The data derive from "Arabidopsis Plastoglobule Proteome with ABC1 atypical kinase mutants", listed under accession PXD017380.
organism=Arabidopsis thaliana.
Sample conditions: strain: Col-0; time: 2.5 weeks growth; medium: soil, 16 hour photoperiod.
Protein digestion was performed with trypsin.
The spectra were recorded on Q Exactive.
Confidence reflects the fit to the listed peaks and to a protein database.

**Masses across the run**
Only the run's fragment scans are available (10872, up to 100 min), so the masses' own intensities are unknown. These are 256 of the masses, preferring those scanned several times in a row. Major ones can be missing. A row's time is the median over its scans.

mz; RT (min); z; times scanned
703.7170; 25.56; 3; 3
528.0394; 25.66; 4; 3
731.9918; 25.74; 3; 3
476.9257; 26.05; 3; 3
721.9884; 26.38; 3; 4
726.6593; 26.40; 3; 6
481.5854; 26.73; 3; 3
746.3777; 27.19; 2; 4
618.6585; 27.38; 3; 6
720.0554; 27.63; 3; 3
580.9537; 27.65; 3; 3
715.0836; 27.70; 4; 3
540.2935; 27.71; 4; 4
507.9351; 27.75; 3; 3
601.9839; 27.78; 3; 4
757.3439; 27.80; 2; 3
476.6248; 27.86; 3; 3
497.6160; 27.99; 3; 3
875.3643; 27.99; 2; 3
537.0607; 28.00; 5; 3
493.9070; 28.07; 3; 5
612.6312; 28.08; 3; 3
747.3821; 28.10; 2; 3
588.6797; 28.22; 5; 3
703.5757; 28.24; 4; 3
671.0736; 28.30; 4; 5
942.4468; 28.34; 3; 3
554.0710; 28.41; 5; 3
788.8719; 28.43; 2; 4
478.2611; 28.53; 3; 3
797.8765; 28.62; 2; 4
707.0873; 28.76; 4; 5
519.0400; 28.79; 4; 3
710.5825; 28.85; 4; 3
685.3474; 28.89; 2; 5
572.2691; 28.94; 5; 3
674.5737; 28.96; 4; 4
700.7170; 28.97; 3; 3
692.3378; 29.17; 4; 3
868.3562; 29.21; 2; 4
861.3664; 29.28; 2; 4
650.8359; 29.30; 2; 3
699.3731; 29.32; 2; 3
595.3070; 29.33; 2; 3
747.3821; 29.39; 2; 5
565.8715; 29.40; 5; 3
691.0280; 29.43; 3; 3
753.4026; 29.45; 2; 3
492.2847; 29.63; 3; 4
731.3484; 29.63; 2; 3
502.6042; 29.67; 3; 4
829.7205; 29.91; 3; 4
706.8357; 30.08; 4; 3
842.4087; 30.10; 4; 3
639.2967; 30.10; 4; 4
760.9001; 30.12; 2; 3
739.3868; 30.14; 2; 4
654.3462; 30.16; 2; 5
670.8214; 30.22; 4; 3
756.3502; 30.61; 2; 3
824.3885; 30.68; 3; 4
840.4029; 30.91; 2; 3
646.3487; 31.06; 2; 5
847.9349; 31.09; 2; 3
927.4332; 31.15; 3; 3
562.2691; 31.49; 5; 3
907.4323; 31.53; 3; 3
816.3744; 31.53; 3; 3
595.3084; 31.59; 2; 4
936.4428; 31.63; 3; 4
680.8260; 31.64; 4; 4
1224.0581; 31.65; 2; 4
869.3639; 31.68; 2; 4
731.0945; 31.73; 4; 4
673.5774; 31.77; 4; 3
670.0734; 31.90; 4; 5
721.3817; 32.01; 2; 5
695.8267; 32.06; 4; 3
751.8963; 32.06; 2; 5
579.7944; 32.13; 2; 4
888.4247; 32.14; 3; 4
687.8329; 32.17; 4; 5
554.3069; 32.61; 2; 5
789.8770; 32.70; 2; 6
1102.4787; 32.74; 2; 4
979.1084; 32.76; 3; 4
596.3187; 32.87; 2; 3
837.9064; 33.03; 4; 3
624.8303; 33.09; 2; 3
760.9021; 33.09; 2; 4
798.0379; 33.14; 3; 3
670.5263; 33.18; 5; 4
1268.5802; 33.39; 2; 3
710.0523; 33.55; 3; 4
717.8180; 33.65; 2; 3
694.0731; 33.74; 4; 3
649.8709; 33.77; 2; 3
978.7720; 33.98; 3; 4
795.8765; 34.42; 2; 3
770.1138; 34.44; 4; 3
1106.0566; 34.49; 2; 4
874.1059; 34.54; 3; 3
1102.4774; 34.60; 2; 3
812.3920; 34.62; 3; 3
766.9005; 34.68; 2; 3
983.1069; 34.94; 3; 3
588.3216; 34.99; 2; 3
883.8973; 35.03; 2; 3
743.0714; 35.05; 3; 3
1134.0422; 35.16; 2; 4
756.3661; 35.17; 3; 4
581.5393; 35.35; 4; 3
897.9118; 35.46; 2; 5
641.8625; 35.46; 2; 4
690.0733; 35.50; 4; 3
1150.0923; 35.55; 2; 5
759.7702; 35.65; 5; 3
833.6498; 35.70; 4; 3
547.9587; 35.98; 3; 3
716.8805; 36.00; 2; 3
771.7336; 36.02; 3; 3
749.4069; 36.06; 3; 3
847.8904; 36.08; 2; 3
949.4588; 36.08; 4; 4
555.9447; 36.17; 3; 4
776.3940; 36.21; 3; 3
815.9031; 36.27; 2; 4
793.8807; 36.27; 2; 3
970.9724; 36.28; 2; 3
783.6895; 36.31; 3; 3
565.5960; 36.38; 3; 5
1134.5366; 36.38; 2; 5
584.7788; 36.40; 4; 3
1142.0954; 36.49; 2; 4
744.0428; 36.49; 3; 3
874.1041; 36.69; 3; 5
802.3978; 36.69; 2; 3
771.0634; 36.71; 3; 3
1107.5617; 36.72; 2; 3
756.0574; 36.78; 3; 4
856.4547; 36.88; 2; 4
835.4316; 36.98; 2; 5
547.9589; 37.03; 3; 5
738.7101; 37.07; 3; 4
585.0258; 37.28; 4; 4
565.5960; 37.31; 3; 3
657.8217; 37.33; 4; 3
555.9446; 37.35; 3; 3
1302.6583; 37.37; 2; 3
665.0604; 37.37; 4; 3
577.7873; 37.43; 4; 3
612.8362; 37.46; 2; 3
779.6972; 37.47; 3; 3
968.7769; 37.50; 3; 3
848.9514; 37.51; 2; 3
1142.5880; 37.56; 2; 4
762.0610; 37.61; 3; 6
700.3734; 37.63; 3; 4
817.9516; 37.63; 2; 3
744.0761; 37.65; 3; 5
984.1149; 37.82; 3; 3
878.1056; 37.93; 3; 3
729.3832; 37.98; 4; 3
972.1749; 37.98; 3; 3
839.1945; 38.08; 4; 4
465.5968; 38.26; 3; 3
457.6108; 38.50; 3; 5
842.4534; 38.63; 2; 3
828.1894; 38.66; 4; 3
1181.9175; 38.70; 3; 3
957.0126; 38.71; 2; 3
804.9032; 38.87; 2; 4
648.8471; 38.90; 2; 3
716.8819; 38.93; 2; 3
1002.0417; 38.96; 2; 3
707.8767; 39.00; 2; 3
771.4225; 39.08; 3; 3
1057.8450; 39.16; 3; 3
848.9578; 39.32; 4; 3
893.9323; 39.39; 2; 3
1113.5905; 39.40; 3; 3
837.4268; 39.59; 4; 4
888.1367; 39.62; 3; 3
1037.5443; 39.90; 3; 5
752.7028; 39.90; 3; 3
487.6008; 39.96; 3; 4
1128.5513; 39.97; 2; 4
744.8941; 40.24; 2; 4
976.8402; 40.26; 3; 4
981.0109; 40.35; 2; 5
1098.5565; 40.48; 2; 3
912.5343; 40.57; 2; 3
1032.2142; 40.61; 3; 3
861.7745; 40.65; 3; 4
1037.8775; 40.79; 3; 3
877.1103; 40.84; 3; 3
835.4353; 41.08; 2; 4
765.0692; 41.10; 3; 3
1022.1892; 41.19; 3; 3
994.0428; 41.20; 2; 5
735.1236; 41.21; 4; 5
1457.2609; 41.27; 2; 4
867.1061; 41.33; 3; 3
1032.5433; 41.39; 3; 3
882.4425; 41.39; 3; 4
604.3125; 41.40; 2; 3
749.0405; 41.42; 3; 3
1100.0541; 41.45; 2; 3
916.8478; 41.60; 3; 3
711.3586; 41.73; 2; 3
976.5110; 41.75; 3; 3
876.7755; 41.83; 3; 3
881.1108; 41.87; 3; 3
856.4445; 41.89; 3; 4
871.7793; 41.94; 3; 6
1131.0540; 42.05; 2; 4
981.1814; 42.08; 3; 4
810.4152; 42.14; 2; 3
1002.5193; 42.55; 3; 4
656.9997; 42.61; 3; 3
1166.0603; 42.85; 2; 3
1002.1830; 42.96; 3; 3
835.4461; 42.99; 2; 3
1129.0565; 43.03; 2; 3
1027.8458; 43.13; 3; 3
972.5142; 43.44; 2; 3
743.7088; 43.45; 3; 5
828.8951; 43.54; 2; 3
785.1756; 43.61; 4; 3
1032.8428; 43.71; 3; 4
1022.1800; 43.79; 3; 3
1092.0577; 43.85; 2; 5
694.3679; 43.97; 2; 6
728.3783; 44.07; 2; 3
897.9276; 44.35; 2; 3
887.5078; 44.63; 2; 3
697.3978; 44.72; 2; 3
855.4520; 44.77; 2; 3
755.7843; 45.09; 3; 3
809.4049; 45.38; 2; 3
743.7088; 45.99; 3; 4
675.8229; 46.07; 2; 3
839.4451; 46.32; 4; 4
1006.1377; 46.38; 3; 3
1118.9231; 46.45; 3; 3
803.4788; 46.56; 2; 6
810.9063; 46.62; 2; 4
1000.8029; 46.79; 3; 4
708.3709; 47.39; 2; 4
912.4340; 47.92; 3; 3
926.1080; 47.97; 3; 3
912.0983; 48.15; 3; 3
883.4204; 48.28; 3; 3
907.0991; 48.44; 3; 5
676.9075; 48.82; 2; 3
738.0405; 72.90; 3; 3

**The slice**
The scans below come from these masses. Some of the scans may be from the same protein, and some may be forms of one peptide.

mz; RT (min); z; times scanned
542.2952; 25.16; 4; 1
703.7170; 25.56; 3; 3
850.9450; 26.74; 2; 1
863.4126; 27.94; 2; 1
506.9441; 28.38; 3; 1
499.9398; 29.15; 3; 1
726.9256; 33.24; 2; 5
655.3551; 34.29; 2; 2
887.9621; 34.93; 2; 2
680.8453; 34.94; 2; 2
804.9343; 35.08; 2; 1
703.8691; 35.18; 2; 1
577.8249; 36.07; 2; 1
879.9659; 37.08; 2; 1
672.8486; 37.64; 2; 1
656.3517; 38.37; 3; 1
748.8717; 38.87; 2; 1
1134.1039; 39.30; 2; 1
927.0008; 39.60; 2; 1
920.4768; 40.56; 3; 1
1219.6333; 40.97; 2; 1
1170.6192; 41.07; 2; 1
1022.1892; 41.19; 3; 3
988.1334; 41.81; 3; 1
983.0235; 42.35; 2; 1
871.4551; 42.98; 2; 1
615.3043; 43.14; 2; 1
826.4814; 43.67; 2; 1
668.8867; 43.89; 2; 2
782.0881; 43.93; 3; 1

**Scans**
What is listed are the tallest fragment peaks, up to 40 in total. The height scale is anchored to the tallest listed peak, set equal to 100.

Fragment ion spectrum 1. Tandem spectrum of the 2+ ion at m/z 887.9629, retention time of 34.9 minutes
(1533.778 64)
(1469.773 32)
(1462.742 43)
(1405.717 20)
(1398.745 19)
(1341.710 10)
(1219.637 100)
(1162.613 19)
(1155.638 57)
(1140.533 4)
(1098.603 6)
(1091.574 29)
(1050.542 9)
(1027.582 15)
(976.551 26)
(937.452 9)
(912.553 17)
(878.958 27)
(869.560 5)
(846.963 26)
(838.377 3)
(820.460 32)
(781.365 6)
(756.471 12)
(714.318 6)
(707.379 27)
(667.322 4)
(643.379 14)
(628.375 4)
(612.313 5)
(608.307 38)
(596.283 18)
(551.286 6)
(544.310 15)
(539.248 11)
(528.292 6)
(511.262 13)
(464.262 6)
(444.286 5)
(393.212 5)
ID: QIAGWGADGVIVGSAM[Oxidation]VK
Match confidence: confident, 99%
Peak identities:
y6-CH4SO 544.310
y5 551.286
b6-NH3 596.283
y6 608.307
y7-CH4SO 643.379
b7-NH3 667.322
y7 707.379
b8-H2O 781.365
y8 820.460
b9-H2O 838.377
prec-H2O(2+) 878.958
y10-CH4SO 912.553
b10-H2O 937.452
y10 976.551
y11-CH4SO 1027.582
b11-H2O 1050.542
y11 1091.574
y13-CH4SO 1155.638
y12 1162.613
y13 1219.637
y14-CH4SO 1341.710
y15-CH4SO 1398.745
y14 1405.717
y15 1462.742
y16-CH4SO 1469.773
y16 1533.778

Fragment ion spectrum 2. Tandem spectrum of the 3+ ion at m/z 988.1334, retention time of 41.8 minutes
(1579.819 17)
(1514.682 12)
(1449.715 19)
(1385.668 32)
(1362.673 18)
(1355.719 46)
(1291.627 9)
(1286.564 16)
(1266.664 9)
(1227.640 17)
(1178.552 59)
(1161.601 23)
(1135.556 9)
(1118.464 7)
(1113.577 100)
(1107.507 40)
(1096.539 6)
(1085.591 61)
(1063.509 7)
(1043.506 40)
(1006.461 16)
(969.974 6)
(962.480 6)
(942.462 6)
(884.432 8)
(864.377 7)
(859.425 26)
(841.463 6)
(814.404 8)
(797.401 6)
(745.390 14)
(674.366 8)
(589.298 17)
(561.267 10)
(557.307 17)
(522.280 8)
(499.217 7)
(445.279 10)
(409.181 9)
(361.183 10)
ID: GFGFISFESAENVQSALATM[Oxidation]NGVEVEGR
Match confidence: fairly confident, 90%
Peak identities:
y3 361.183
b4 409.181
b5 522.280
y5 589.298
y7 745.390
y8 859.425
y9-CH4SO 942.462
y9 1006.461
y10-CH4SO 1043.506
y10 1107.507
y11 1178.552
y12-CH4SO 1227.640
b12 1286.564
y12 1291.627
y13 1362.673
y14 1449.715

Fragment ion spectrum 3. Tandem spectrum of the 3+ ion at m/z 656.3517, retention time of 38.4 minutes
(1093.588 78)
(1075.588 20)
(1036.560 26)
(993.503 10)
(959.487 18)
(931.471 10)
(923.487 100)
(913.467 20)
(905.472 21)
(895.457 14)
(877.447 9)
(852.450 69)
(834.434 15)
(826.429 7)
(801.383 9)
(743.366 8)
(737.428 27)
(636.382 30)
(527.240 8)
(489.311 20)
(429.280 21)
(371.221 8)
ID: SLSTSSPTLGLADTFTQLK
Match confidence: fairly confident, 90%
Peak identities:
y4 489.311
y5 636.382
y6 737.428
b8-H2O 743.366
y7-H2O 834.434
y7 852.450
y8-H2O 905.472
b10-H2O 913.467
y8 923.487
b10 931.471
y9 1036.560
y10-H2O 1075.588
y10 1093.588

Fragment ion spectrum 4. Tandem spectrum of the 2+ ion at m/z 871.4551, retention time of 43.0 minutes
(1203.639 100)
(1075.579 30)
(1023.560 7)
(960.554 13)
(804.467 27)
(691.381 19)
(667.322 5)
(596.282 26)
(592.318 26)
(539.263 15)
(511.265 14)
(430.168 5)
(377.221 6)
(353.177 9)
ID: [Gln->pyro-Glu]-QIAGWGADGVIVGSAMVK
Match confidence: confident, 99%
Peak identities:
b4 353.177
y3 377.221
WGAD internal 430.168
a5 511.265
b5 539.263
y6 592.318
b6 596.282
b7 667.322
y7 691.381
y8 804.467
y10 960.554
y11 1075.579
y13 1203.639

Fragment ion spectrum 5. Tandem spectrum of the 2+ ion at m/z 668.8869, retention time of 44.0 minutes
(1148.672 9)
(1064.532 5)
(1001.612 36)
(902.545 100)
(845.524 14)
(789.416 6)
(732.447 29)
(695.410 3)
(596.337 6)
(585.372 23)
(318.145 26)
ID: ATVYGALIIYPR
Match confidence: tentative, 45%
Other contenders: ATYVGALIIYPR (doubtful, 15%)
Peak identities (first sequence):
y7 845.524
b9 902.545

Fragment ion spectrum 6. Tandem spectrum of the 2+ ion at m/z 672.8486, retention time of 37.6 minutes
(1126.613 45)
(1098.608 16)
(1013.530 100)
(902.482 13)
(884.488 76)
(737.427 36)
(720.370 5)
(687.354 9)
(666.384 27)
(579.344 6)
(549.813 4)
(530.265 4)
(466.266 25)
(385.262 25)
ID: SMIEFASIYGVK
Match confidence: confident, 99%
Peak identities:
y4 466.266
y5 579.344
y6 666.384
y8 884.488
y9 1013.530
y10 1126.613

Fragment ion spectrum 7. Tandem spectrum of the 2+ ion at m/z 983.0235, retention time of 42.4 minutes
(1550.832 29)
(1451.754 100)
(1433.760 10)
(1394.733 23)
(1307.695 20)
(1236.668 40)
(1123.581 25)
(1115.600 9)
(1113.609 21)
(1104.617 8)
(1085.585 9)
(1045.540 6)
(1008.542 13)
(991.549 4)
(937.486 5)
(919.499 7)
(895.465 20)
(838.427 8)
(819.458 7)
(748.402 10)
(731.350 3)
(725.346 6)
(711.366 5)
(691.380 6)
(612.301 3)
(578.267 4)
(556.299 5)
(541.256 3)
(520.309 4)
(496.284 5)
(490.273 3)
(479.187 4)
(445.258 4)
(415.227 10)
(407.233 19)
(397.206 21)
ID: VDVTVGSALDIFGGNLPYK
Match confidence: confident, 99%
Peak identities:
b4-H2O 397.206
y3 407.233
b4 415.227
b5-H2O 496.284
y4 520.309
y6 691.380
b8-H2O 711.366
y7 748.402
y8 895.465
y9 1008.542
y10 1123.581
y11 1236.668
y12 1307.695
y13 1394.733
y14-H2O 1433.760
y14 1451.754
y15 1550.832

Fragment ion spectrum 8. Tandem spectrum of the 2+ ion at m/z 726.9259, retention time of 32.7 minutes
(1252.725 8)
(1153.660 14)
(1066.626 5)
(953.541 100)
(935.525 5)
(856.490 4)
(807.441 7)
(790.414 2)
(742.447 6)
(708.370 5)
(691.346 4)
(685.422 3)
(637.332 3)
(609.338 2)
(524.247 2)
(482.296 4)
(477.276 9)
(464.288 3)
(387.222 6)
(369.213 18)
ID: TVVSIPNGPSALAVK
Match confidence: confident, 99%
Peak identities:
b4-H2O 369.213
b4 387.222
y10(2+) 477.276
b5-H2O 482.296
PNGPSA internal 524.247
y7 685.422
y8 742.447
y9 856.490
y10-H2O 935.525
y10 953.541
y11 1066.626
y12 1153.660
y13 1252.725

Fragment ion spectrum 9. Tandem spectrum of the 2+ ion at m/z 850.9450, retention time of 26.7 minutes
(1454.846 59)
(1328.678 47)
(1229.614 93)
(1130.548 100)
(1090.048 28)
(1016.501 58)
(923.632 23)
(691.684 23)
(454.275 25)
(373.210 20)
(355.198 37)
ID: VTATVVNGGGLSTGENPK
Match confidence: tentative, 60%
Peak identities:
b4-H2O 355.198
b4 373.210
y11 1016.501
y12 1130.548
y13 1229.614
y14 1328.678

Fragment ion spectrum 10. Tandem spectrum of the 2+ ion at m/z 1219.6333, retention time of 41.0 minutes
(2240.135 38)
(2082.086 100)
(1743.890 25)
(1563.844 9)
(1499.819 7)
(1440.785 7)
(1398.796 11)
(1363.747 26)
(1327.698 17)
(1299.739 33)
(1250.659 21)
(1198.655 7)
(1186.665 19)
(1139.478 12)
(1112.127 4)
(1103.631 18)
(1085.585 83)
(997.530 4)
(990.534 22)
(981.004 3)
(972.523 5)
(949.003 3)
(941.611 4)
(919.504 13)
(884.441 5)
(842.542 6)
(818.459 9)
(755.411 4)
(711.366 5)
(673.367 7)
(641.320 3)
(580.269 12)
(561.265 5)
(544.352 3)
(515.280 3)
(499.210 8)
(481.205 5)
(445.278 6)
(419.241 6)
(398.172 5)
ID: none found

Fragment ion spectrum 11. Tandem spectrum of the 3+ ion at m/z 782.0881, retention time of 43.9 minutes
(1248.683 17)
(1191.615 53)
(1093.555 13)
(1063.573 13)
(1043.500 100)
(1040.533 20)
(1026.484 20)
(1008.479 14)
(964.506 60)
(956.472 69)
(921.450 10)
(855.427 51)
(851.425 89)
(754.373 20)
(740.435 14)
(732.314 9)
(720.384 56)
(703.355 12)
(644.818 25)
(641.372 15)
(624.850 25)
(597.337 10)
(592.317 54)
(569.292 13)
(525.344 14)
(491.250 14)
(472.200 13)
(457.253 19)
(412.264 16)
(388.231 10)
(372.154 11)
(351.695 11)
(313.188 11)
ID: GLAVAIAQNVDTGAVLMQGFVNR
Match confidence: fairly confident, 90%
Peak identities:
IAQ internal 313.188
y3 388.231
b6 525.344
y5 592.317
y6-NH3 703.355
y6 720.384
y7 851.425
y8 964.506
y9 1063.573
y11 1191.615
Likely interfering peptide: FAGPFSTTSFSTNAK [z=2] - y7 754.373, y8 855.427, y9 956.472, y10 1043.500

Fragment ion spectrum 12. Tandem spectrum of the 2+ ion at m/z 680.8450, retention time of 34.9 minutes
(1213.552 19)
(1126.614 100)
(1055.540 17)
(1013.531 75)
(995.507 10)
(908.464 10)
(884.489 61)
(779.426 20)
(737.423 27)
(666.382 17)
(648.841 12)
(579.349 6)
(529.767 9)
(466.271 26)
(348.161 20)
Compared with scan 6, the neutral mass is about 15.99 Da heavier. Recurring here: that scan's y4, y5, y6, y8, y9 and y10.
ID: SM[Oxidation]IEFASIYGVK
Match confidence: confident, 99%
Peak identities:
b3 348.161
y4 466.271
y5 579.349
y6 666.382
y7 737.423
y8 884.489
y9-H2O 995.507
y9 1013.531
y10 1126.614

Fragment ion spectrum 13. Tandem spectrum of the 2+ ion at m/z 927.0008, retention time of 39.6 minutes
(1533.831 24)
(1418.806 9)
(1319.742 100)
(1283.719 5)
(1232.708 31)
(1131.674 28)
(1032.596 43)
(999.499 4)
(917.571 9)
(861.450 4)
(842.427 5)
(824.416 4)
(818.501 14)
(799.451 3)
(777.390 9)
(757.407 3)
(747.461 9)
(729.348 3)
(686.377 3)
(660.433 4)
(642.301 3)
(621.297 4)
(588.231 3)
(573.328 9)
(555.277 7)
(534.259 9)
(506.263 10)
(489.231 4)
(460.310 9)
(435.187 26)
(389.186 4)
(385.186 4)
ID: GYVDVSTVDVASSILISK
Match confidence: confident, 99%
Peak identities:
b4 435.187
y4 460.310
a5 506.263
b5 534.259
b6 621.297
y6 660.433
y7 747.461
y8 818.501
y9 917.571
y10 1032.596
y11 1131.674
y12 1232.708
y13 1319.742
y14 1418.806
y15 1533.831

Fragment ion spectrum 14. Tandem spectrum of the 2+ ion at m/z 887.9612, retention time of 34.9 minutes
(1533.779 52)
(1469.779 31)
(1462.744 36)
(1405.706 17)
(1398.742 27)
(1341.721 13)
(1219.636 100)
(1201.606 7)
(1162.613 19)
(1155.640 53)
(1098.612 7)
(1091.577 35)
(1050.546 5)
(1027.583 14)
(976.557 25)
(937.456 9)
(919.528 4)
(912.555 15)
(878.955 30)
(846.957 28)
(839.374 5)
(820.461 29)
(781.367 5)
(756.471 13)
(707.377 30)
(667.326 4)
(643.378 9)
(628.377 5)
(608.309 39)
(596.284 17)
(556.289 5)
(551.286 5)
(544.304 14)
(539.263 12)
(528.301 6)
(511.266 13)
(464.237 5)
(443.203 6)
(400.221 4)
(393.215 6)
The same precursor as scan 1 and at about the same time. Shared peaks include scan 1's y8, y10, y11, y12, y13, y14, y15 and y16.
ID: QIAGWGADGVIVGSAM[Oxidation]VK
Match confidence: confident, 99%
Peak identities:
y3 393.215
b5-NH3 539.263
y5 551.286
b5 556.289
b6-NH3 596.284
y6 608.309
y7-CH4SO 643.378
b7-NH3 667.326
y7 707.377
b8-H2O 781.367
y8 820.461
b9-NH3 839.374
prec-H2O(2+) 878.955
y10-CH4SO 912.555
y9 919.528
b10-H2O 937.456
y10 976.557
y11-CH4SO 1027.583
b11-H2O 1050.546
y11 1091.577
y12-CH4SO 1098.612
y13-CH4SO 1155.640
y12 1162.613
y13 1219.636
y14-CH4SO 1341.721
y15-CH4SO 1398.742
y14 1405.706
y15 1462.744
y16-CH4SO 1469.779
y16 1533.779

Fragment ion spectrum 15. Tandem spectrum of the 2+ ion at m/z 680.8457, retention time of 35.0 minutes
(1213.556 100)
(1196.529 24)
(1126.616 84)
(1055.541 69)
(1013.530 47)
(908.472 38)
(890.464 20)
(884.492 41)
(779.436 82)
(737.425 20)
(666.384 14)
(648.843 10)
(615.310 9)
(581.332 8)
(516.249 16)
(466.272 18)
The same precursor as scan 12 and at about the same time. Shared peaks include scan 12's y4, y6, y7, y8, y9 and y10.
ID: SM[Oxidation]IEFASIYGVK
Match confidence: confident, 99%
Peak identities:
y4 466.272
y6 666.384
y7 737.425
y8 884.492
y9 1013.530
y10 1126.616

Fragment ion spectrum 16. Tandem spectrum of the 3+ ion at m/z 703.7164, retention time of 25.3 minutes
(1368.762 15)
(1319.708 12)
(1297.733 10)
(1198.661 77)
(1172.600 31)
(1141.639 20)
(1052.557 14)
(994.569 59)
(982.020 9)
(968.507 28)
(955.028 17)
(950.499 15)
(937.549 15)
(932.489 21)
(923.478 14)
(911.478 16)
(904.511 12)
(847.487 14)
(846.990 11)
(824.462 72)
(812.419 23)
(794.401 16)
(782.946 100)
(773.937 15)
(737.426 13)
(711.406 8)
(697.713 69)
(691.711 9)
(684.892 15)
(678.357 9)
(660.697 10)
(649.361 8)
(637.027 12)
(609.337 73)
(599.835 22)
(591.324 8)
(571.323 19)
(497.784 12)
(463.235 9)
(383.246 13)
ID: EATDKPVAVGFGISKPEHVK
Match confidence: confident, 99%
Peak identities:
y3 383.246
PEHV internal 463.235
y9(2+) 497.784
y10(2+) 571.323
y5-H2O 591.324
y11(2+) 599.835
y5 609.337
y18(3+) 637.027
y12(2+) 649.361
b14-NH3(2+) 678.357
y13(2+) 684.892
prec-H2O(3+) 697.713
y6 737.426
y15-H2O(2+) 773.937
y15(2+) 782.946
b8-H2O 794.401
b8 812.419
y7 824.462
y16(2+) 846.990
y16(2+)+i 847.487
y17(2+) 904.511
b9 911.478
b18-H2O(2+) 923.478
b18(2+) 932.489
y8 937.549
b10-H2O 950.499
y18(2+) 955.028
b10 968.507
b19(2+) 982.020
y9 994.569
y10 1141.639
b12 1172.600
y11 1198.661
y12 1297.733
y13 1368.762

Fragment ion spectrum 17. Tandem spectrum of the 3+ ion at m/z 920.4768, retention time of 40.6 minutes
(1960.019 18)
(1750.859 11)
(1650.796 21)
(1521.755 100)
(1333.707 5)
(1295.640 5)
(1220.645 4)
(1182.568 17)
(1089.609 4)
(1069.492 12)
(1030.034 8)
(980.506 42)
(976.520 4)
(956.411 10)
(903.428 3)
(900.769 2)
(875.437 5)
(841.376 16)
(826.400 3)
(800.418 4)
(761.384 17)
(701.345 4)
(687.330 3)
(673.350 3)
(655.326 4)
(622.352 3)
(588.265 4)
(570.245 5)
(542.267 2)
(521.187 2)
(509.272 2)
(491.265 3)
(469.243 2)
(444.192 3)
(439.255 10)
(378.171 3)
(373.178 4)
ID: ISQDSGLVPIVEPEILLDGEHDIDR
Match confidence: confident, 99%
Peak identities:
PIVE internal 439.255
b6-H2O 570.245
b6 588.265
y5 655.326
a7 673.350
b7 701.345
y13(2+) 761.384
b8 800.418
y7 841.376
y15(2+) 875.437
y8 956.411
y17(2+) 980.506
y18(2+) 1030.034
y9 1069.492
y10 1182.568
b12-H2O 1220.645
y11 1295.640
y13 1521.755
y14 1650.796
y17 1960.019

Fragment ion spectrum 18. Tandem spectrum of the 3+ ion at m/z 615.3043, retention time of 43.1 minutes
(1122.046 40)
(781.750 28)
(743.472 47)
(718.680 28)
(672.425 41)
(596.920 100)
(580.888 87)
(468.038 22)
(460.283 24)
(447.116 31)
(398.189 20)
ID: SYGLSDEDFSAVIEALK
Match confidence: tentative, 60%
Peak identities:
y4 460.283
y6 672.425
y7 743.472

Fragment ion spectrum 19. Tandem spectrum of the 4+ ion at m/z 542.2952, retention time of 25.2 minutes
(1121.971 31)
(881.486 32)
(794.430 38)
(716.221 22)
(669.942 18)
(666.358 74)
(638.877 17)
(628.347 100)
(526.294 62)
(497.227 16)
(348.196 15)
ID: EATDKPVAVGFGISKPEH[Carbamidomethyl]VK
Match confidence: doubtful, 30%
Other contenders: EATDKPVAVGFGISKPE[Carbamidomethyl]HVK (doubtful, 5%)
Peak identities (first sequence):
y9(2+) 526.294
y11(2+) 628.347
y5 666.358
y7 881.486

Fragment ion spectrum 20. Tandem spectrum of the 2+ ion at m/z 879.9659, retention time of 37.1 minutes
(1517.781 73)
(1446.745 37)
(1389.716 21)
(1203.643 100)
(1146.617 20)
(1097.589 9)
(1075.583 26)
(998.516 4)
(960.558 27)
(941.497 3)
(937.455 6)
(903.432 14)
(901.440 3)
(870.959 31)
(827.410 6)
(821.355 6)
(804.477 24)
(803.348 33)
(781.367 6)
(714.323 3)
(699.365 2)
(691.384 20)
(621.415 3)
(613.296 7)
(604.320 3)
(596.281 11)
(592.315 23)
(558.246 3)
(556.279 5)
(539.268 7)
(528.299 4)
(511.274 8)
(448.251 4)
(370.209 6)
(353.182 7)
Compared with scan 14, the neutral mass is about 15.99 Da lighter. Shifted by that mass: that scan's y6 to 592.315, y7 to 691.384, y8 to 804.477, y10 to 960.558, y11 to 1075.583.
ID: QIAGWGADGVIVGSAMVK
Match confidence: confident, 99%
Peak identities:
b4-NH3 353.182
b4 370.209
b5-NH3 539.268
y6 592.315
b6-NH3 596.281
y7 691.384
b8-H2O 781.367
y8 804.477
prec-H2O(2+) 870.959
b10-H2O 937.455
y10 960.558
y11 1075.583
y12 1146.617
y13 1203.643
y14 1389.716
y15 1446.745
y16 1517.781

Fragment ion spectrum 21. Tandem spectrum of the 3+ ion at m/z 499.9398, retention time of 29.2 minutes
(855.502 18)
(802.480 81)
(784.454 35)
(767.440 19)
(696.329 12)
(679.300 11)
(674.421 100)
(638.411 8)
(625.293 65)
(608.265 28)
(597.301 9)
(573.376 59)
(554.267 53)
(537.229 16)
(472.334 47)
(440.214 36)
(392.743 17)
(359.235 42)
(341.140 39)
ID: PENVNAAQTTLLAR
Match confidence: confident, 99%
Peak identities:
b3 341.140
y3 359.235
y7-H2O(2+) 392.743
b4 440.214
b5-NH3 537.229
b5 554.267
y5 573.376
a6 597.301
b6-NH3 608.265
b6 625.293
y6 674.421
b7-NH3 679.300
b7 696.329
y7-H2O 784.454
y7 802.480
y8-H2O 855.502

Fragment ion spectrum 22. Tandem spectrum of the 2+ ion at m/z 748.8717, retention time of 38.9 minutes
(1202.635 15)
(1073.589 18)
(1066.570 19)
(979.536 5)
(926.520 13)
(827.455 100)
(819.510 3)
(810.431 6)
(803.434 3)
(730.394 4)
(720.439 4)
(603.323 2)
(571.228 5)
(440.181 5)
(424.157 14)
ID: MYEFVPWNGVVR
Match confidence: fairly confident, 90%
Peak identities:
b3 424.157
YEF internal 440.181
b4 571.228
y6 730.394
y7-NH3 810.431
y7 827.455
y8 926.520
y9 1073.589
y10 1202.635

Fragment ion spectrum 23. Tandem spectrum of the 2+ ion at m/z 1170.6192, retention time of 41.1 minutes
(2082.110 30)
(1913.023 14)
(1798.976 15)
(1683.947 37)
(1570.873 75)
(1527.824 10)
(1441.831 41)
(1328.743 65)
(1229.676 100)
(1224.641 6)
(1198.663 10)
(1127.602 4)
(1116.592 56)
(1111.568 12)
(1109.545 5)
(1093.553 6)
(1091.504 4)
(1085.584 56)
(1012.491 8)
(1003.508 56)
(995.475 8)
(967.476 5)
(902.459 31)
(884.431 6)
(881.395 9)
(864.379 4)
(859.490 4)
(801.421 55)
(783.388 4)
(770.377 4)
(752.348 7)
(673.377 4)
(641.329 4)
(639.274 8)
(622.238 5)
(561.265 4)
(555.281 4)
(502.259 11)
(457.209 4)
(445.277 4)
ID: EALNNDIELVLLTTPTTPTER
Match confidence: confident, 99%
Peak identities:
LNND internal 457.209
y4 502.259
b6-H2O 639.274
b7-H2O 752.348
b7 770.377
y7 801.421
b8-H2O 881.395
y8 902.459
b9-NH3 995.475
y9 1003.508
b9 1012.491
b10-H2O 1093.553
b10 1111.568
y10 1116.592
b11 1224.641
y11 1229.676
y12 1328.743
y13 1441.831
y14 1570.873
y15 1683.947
y16 1798.976
y17 1913.023

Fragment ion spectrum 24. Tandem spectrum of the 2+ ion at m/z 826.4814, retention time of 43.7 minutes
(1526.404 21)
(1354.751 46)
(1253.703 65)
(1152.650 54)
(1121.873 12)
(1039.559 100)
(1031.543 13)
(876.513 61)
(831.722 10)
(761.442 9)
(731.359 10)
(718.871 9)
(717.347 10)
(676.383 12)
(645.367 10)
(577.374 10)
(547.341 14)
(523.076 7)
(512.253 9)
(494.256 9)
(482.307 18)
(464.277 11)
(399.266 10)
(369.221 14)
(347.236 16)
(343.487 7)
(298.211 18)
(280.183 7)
ID: LALTTLYSLESIISK
Match confidence: confident, 99%
Peak identities:
b3 298.211
b4 399.266
y5 547.341
y6 676.383
y8 876.513
y9 1039.559
y10 1152.650
y11 1253.703
y12 1354.751

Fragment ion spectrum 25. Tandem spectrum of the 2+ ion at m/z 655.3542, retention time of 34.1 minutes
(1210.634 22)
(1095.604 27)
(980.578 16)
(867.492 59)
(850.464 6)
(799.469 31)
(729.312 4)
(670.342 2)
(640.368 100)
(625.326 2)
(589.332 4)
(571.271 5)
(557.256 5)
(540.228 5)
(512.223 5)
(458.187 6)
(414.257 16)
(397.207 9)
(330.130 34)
ID: VDDLNLPEIGPK
Match confidence: confident, 99%
Peak identities:
b3 330.130
PEIG internal 397.207
DDLN internal 458.187
b5-NH3 540.228
b5 557.256
y6 640.368
b6 670.342
y8-NH3 850.464
y8 867.492
y9 980.578
y10 1095.604
y11 1210.634

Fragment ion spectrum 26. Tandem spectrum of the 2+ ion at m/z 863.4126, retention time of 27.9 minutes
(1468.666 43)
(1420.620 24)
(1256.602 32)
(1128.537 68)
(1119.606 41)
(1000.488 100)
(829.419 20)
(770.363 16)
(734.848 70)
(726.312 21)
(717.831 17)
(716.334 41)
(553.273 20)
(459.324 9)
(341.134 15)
ID: VSAPDQQGNLYYNTR
Match confidence: confident, 99%
Peak identities:
y4 553.273
y5 716.334
y12(2+) 734.848
y13(2+) 770.363
y6 829.419
y8 1000.488
y9 1128.537
y10 1256.602
y12 1468.666

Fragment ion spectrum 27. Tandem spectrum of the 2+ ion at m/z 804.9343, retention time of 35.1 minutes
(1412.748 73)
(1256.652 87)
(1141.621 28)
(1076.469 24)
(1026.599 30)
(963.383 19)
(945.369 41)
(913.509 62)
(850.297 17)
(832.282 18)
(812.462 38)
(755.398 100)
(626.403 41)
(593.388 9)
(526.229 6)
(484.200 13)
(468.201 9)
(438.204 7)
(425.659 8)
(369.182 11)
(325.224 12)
ID: VPGVDDLTGEPLIQR
Match confidence: confident, 99%
Peak identities:
y5 626.403
y14(2+) 755.398
y7 812.462
y8 913.509
y9 1026.599
y10 1141.621
y11 1256.652
y13 1412.748

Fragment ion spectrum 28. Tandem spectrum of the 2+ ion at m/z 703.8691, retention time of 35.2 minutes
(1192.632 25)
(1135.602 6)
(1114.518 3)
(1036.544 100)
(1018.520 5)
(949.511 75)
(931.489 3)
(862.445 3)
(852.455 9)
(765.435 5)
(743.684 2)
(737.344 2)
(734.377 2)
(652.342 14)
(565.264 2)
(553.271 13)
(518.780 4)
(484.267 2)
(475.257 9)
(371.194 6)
ID: DVGVSPSIVGSFSR
Match confidence: confident, 99%
Peak identities:
b4 371.194
y9(2+) 475.257
y10(2+) 518.780
y5 553.271
y6 652.342
y7 765.435
y8 852.455
y9-H2O 931.489
y9 949.511
y10-H2O 1018.520
y10 1036.544
y11 1135.602
y12 1192.632

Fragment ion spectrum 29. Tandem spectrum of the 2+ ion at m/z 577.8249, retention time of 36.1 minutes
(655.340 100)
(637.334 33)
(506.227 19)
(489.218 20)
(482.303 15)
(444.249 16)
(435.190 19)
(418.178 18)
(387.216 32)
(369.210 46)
Against scan 8, the neutral mass is about 298.20 Da lighter. The peaks in common include that scan's b4. Moved by the same mass: scan 8's y8 to 444.249 (y5 here), y10 to 655.340 (y7 here).
ID: TVVSIPNGPSAL
Match confidence: leaning, 75%
Peak identities:
b4-H2O 369.210
b4 387.216
y5 444.249
b5-H2O 482.303
y7-H2O 637.334
y7 655.340

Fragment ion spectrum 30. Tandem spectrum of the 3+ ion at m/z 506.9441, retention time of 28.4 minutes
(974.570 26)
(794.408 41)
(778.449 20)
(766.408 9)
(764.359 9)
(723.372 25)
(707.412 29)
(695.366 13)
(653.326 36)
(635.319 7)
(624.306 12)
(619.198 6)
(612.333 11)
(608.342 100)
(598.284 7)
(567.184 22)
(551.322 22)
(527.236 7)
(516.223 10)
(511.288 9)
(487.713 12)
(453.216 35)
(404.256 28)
Compared with scan 16, the neutral mass is about 590.32 Da lighter. Shifted by that mass: that scan's y9 to 404.256 (y4 here), y10 to 551.322 (y5 here), y11 to 608.342 (y6 here), y12 to 707.412 (y7 here), y13 to 778.449 (y8 here).
ID: EATDKPVAVGFGISK
Match confidence: fairly confident, 90%
Peak identities:
y4 404.256
y5 551.322
y6 608.342
b6-H2O 624.306
y7 707.412
b7-H2O 723.372
y8 778.449
b8-H2O 794.408
y10 974.570

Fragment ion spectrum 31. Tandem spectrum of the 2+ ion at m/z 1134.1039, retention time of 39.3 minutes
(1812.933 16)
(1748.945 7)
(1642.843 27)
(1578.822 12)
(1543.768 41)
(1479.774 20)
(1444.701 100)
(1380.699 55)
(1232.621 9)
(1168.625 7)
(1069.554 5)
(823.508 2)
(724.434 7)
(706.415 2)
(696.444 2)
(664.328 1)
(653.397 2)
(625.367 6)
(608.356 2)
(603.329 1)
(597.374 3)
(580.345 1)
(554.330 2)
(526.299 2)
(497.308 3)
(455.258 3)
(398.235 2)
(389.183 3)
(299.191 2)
ID: AVGVQGLVVPDVPLEETEM[Oxidation]LR
Match confidence: fairly confident, 90%
Peak identities:
b5 455.258
a7 597.374
b7 625.367
a8 696.444
b8-H2O 706.415
b8 724.434
b9 823.508
y9-CH4SO 1069.554
y10-CH4SO 1168.625
y10 1232.621
y12-CH4SO 1380.699
y12 1444.701
y13-CH4SO 1479.774
y13 1543.768
y14 1642.843
y16-CH4SO 1748.945
y16 1812.933

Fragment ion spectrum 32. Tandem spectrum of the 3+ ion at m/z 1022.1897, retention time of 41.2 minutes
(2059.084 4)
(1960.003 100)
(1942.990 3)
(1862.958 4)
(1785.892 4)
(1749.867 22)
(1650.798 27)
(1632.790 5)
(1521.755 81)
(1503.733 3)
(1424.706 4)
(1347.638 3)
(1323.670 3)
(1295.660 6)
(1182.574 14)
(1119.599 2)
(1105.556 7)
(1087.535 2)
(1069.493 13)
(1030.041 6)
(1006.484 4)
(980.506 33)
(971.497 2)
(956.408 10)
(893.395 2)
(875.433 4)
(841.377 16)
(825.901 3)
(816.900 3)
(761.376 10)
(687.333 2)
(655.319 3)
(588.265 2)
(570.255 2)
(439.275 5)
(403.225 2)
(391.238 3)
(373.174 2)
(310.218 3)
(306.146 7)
Relative to scan 17, this peptide measures about 305.14 Da heavier. The peaks in common include that scan's y11, y13, y13(2+), y14, y15(2+), y17, y17(2+) and y18(2+). Shifted by that mass: scan 17's b6 to 893.395 (b9 here), b7 to 1006.484 (b10 here), b8 to 1105.556 (b11 here).
ID: YAAISQDSGLVPIVEPEILLDGEHDIDR
Match confidence: confident, 99%
Peak identities:
b3 306.146
DSGL internal 373.174
y3 403.225
y5 655.319
y13(2+) 761.376
y14-H2O(2+) 816.900
y14(2+) 825.901
y7 841.377
y15(2+) 875.433
b9 893.395
y8 956.408
y17-H2O(2+) 971.497
y17(2+) 980.506
b10 1006.484
y18(2+) 1030.041
y9 1069.493
b11-H2O 1087.535
b11 1105.556
y10 1182.574
y11 1295.660
y24(2+) 1323.670
y12 1424.706
y13-H2O 1503.733
y13 1521.755
y14-H2O 1632.790
y14 1650.798
y15 1749.867
y16 1862.958
y17-NH3 1942.990
y17 1960.003
y18 2059.084

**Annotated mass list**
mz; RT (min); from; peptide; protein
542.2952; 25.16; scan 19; EATDKPVAVGFGISKPEH[Carbamidomethyl]VK (only a guess); TSA1, if the peptide is right
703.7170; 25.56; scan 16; EATDKPVAVGFGISKPEHVK; TSA1
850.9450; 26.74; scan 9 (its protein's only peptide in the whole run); VTATVVNGGGLSTGENPK (uncertain); MOS11, if the peptide is right (rests on one peptide)
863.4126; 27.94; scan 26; VSAPDQQGNLYYNTR; NUDT2
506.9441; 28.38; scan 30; EATDKPVAVGFGISK; TSA1
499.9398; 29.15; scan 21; PENVNAAQTTLLAR; FBA2
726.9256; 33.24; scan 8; TVVSIPNGPSALAVK; FBA2 (or a close relative)
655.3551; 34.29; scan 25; VDDLNLPEIGPK; DAPF
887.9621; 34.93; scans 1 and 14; QIAGWGADGVIVGSAM[Oxidation]VK; TSA1
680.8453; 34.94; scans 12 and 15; SM[Oxidation]IEFASIYGVK; LIP2
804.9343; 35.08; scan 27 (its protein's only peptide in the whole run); VPGVDDLTGEPLIQR; ADK2 (rests on one peptide)
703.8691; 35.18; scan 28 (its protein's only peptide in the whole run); DVGVSPSIVGSFSR; Ubiquinone biosynthesis protein (Q9LMB3) (rests on one peptide)
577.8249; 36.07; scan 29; TVVSIPNGPSAL (uncertain); FBA2 (or a close relative), if the peptide is right
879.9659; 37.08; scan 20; QIAGWGADGVIVGSAMVK; TSA1
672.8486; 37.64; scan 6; SMIEFASIYGVK; LIP2
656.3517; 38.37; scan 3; SLSTSSPTLGLADTFTQLK; TSA1
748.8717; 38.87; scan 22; MYEFVPWNGVVR; VTE1
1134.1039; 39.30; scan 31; AVGVQGLVVPDVPLEETEM[Oxidation]LR; TSA1
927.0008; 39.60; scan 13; GYVDVSTVDVASSILISK; GLYR2
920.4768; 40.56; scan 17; ISQDSGLVPIVEPEILLDGEHDIDR; FBA2
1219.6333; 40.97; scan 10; unassigned; -
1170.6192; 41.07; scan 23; EALNNDIELVLLTTPTTPTER; TSA1
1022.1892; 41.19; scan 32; YAAISQDSGLVPIVEPEILLDGEHDIDR; FBA2
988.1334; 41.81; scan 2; GFGFISFESAENVQSALATM[Oxidation]NGVEVEGR; CP33
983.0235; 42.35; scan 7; VDVTVGSALDIFGGNLPYK; HISN3
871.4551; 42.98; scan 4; [Gln->pyro-Glu]-QIAGWGADGVIVGSAMVK; TSA1
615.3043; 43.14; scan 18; SYGLSDEDFSAVIEALK (uncertain); GLYR2, if the peptide is right
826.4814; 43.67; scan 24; LALTTLYSLESIISK; HISN2
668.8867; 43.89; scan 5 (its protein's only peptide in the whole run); ATVYGALIIYPR (only a guess); LAC3, if the peptide is right (rests on one peptide)
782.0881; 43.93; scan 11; GLAVAIAQNVDTGAVLMQGFVNR; HISN2

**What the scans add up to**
- Scans 1, 3, 4, 14, 16, 20, 23, 30 and 31: 6 peptides of Tryptophan synthase alpha chain, chloroplastic (TSA1, Q42529). These scans cover residues 41-59, 166-186, 188-208 and 248-285 of its 312 residues. Scan 19 may belong here too.
- Scans 8, 17, 21 and 32: 4 peptides of Fructose-bisphosphate aldolase 2, chloroplastic (FBA2, Q944G9). These scans cover residues 188-202, 211-238 and 353-366 of its 398 residues. 1 of the peptides could also come from a close relative. Scan 29 may belong here too.
- Scans 11 and 24: 2 peptides of Histidine biosynthesis bifunctional protein hisIE, chloroplastic (HISN2, O82768). These scans cover residues 65-87 and 171-185 of its 281 residues.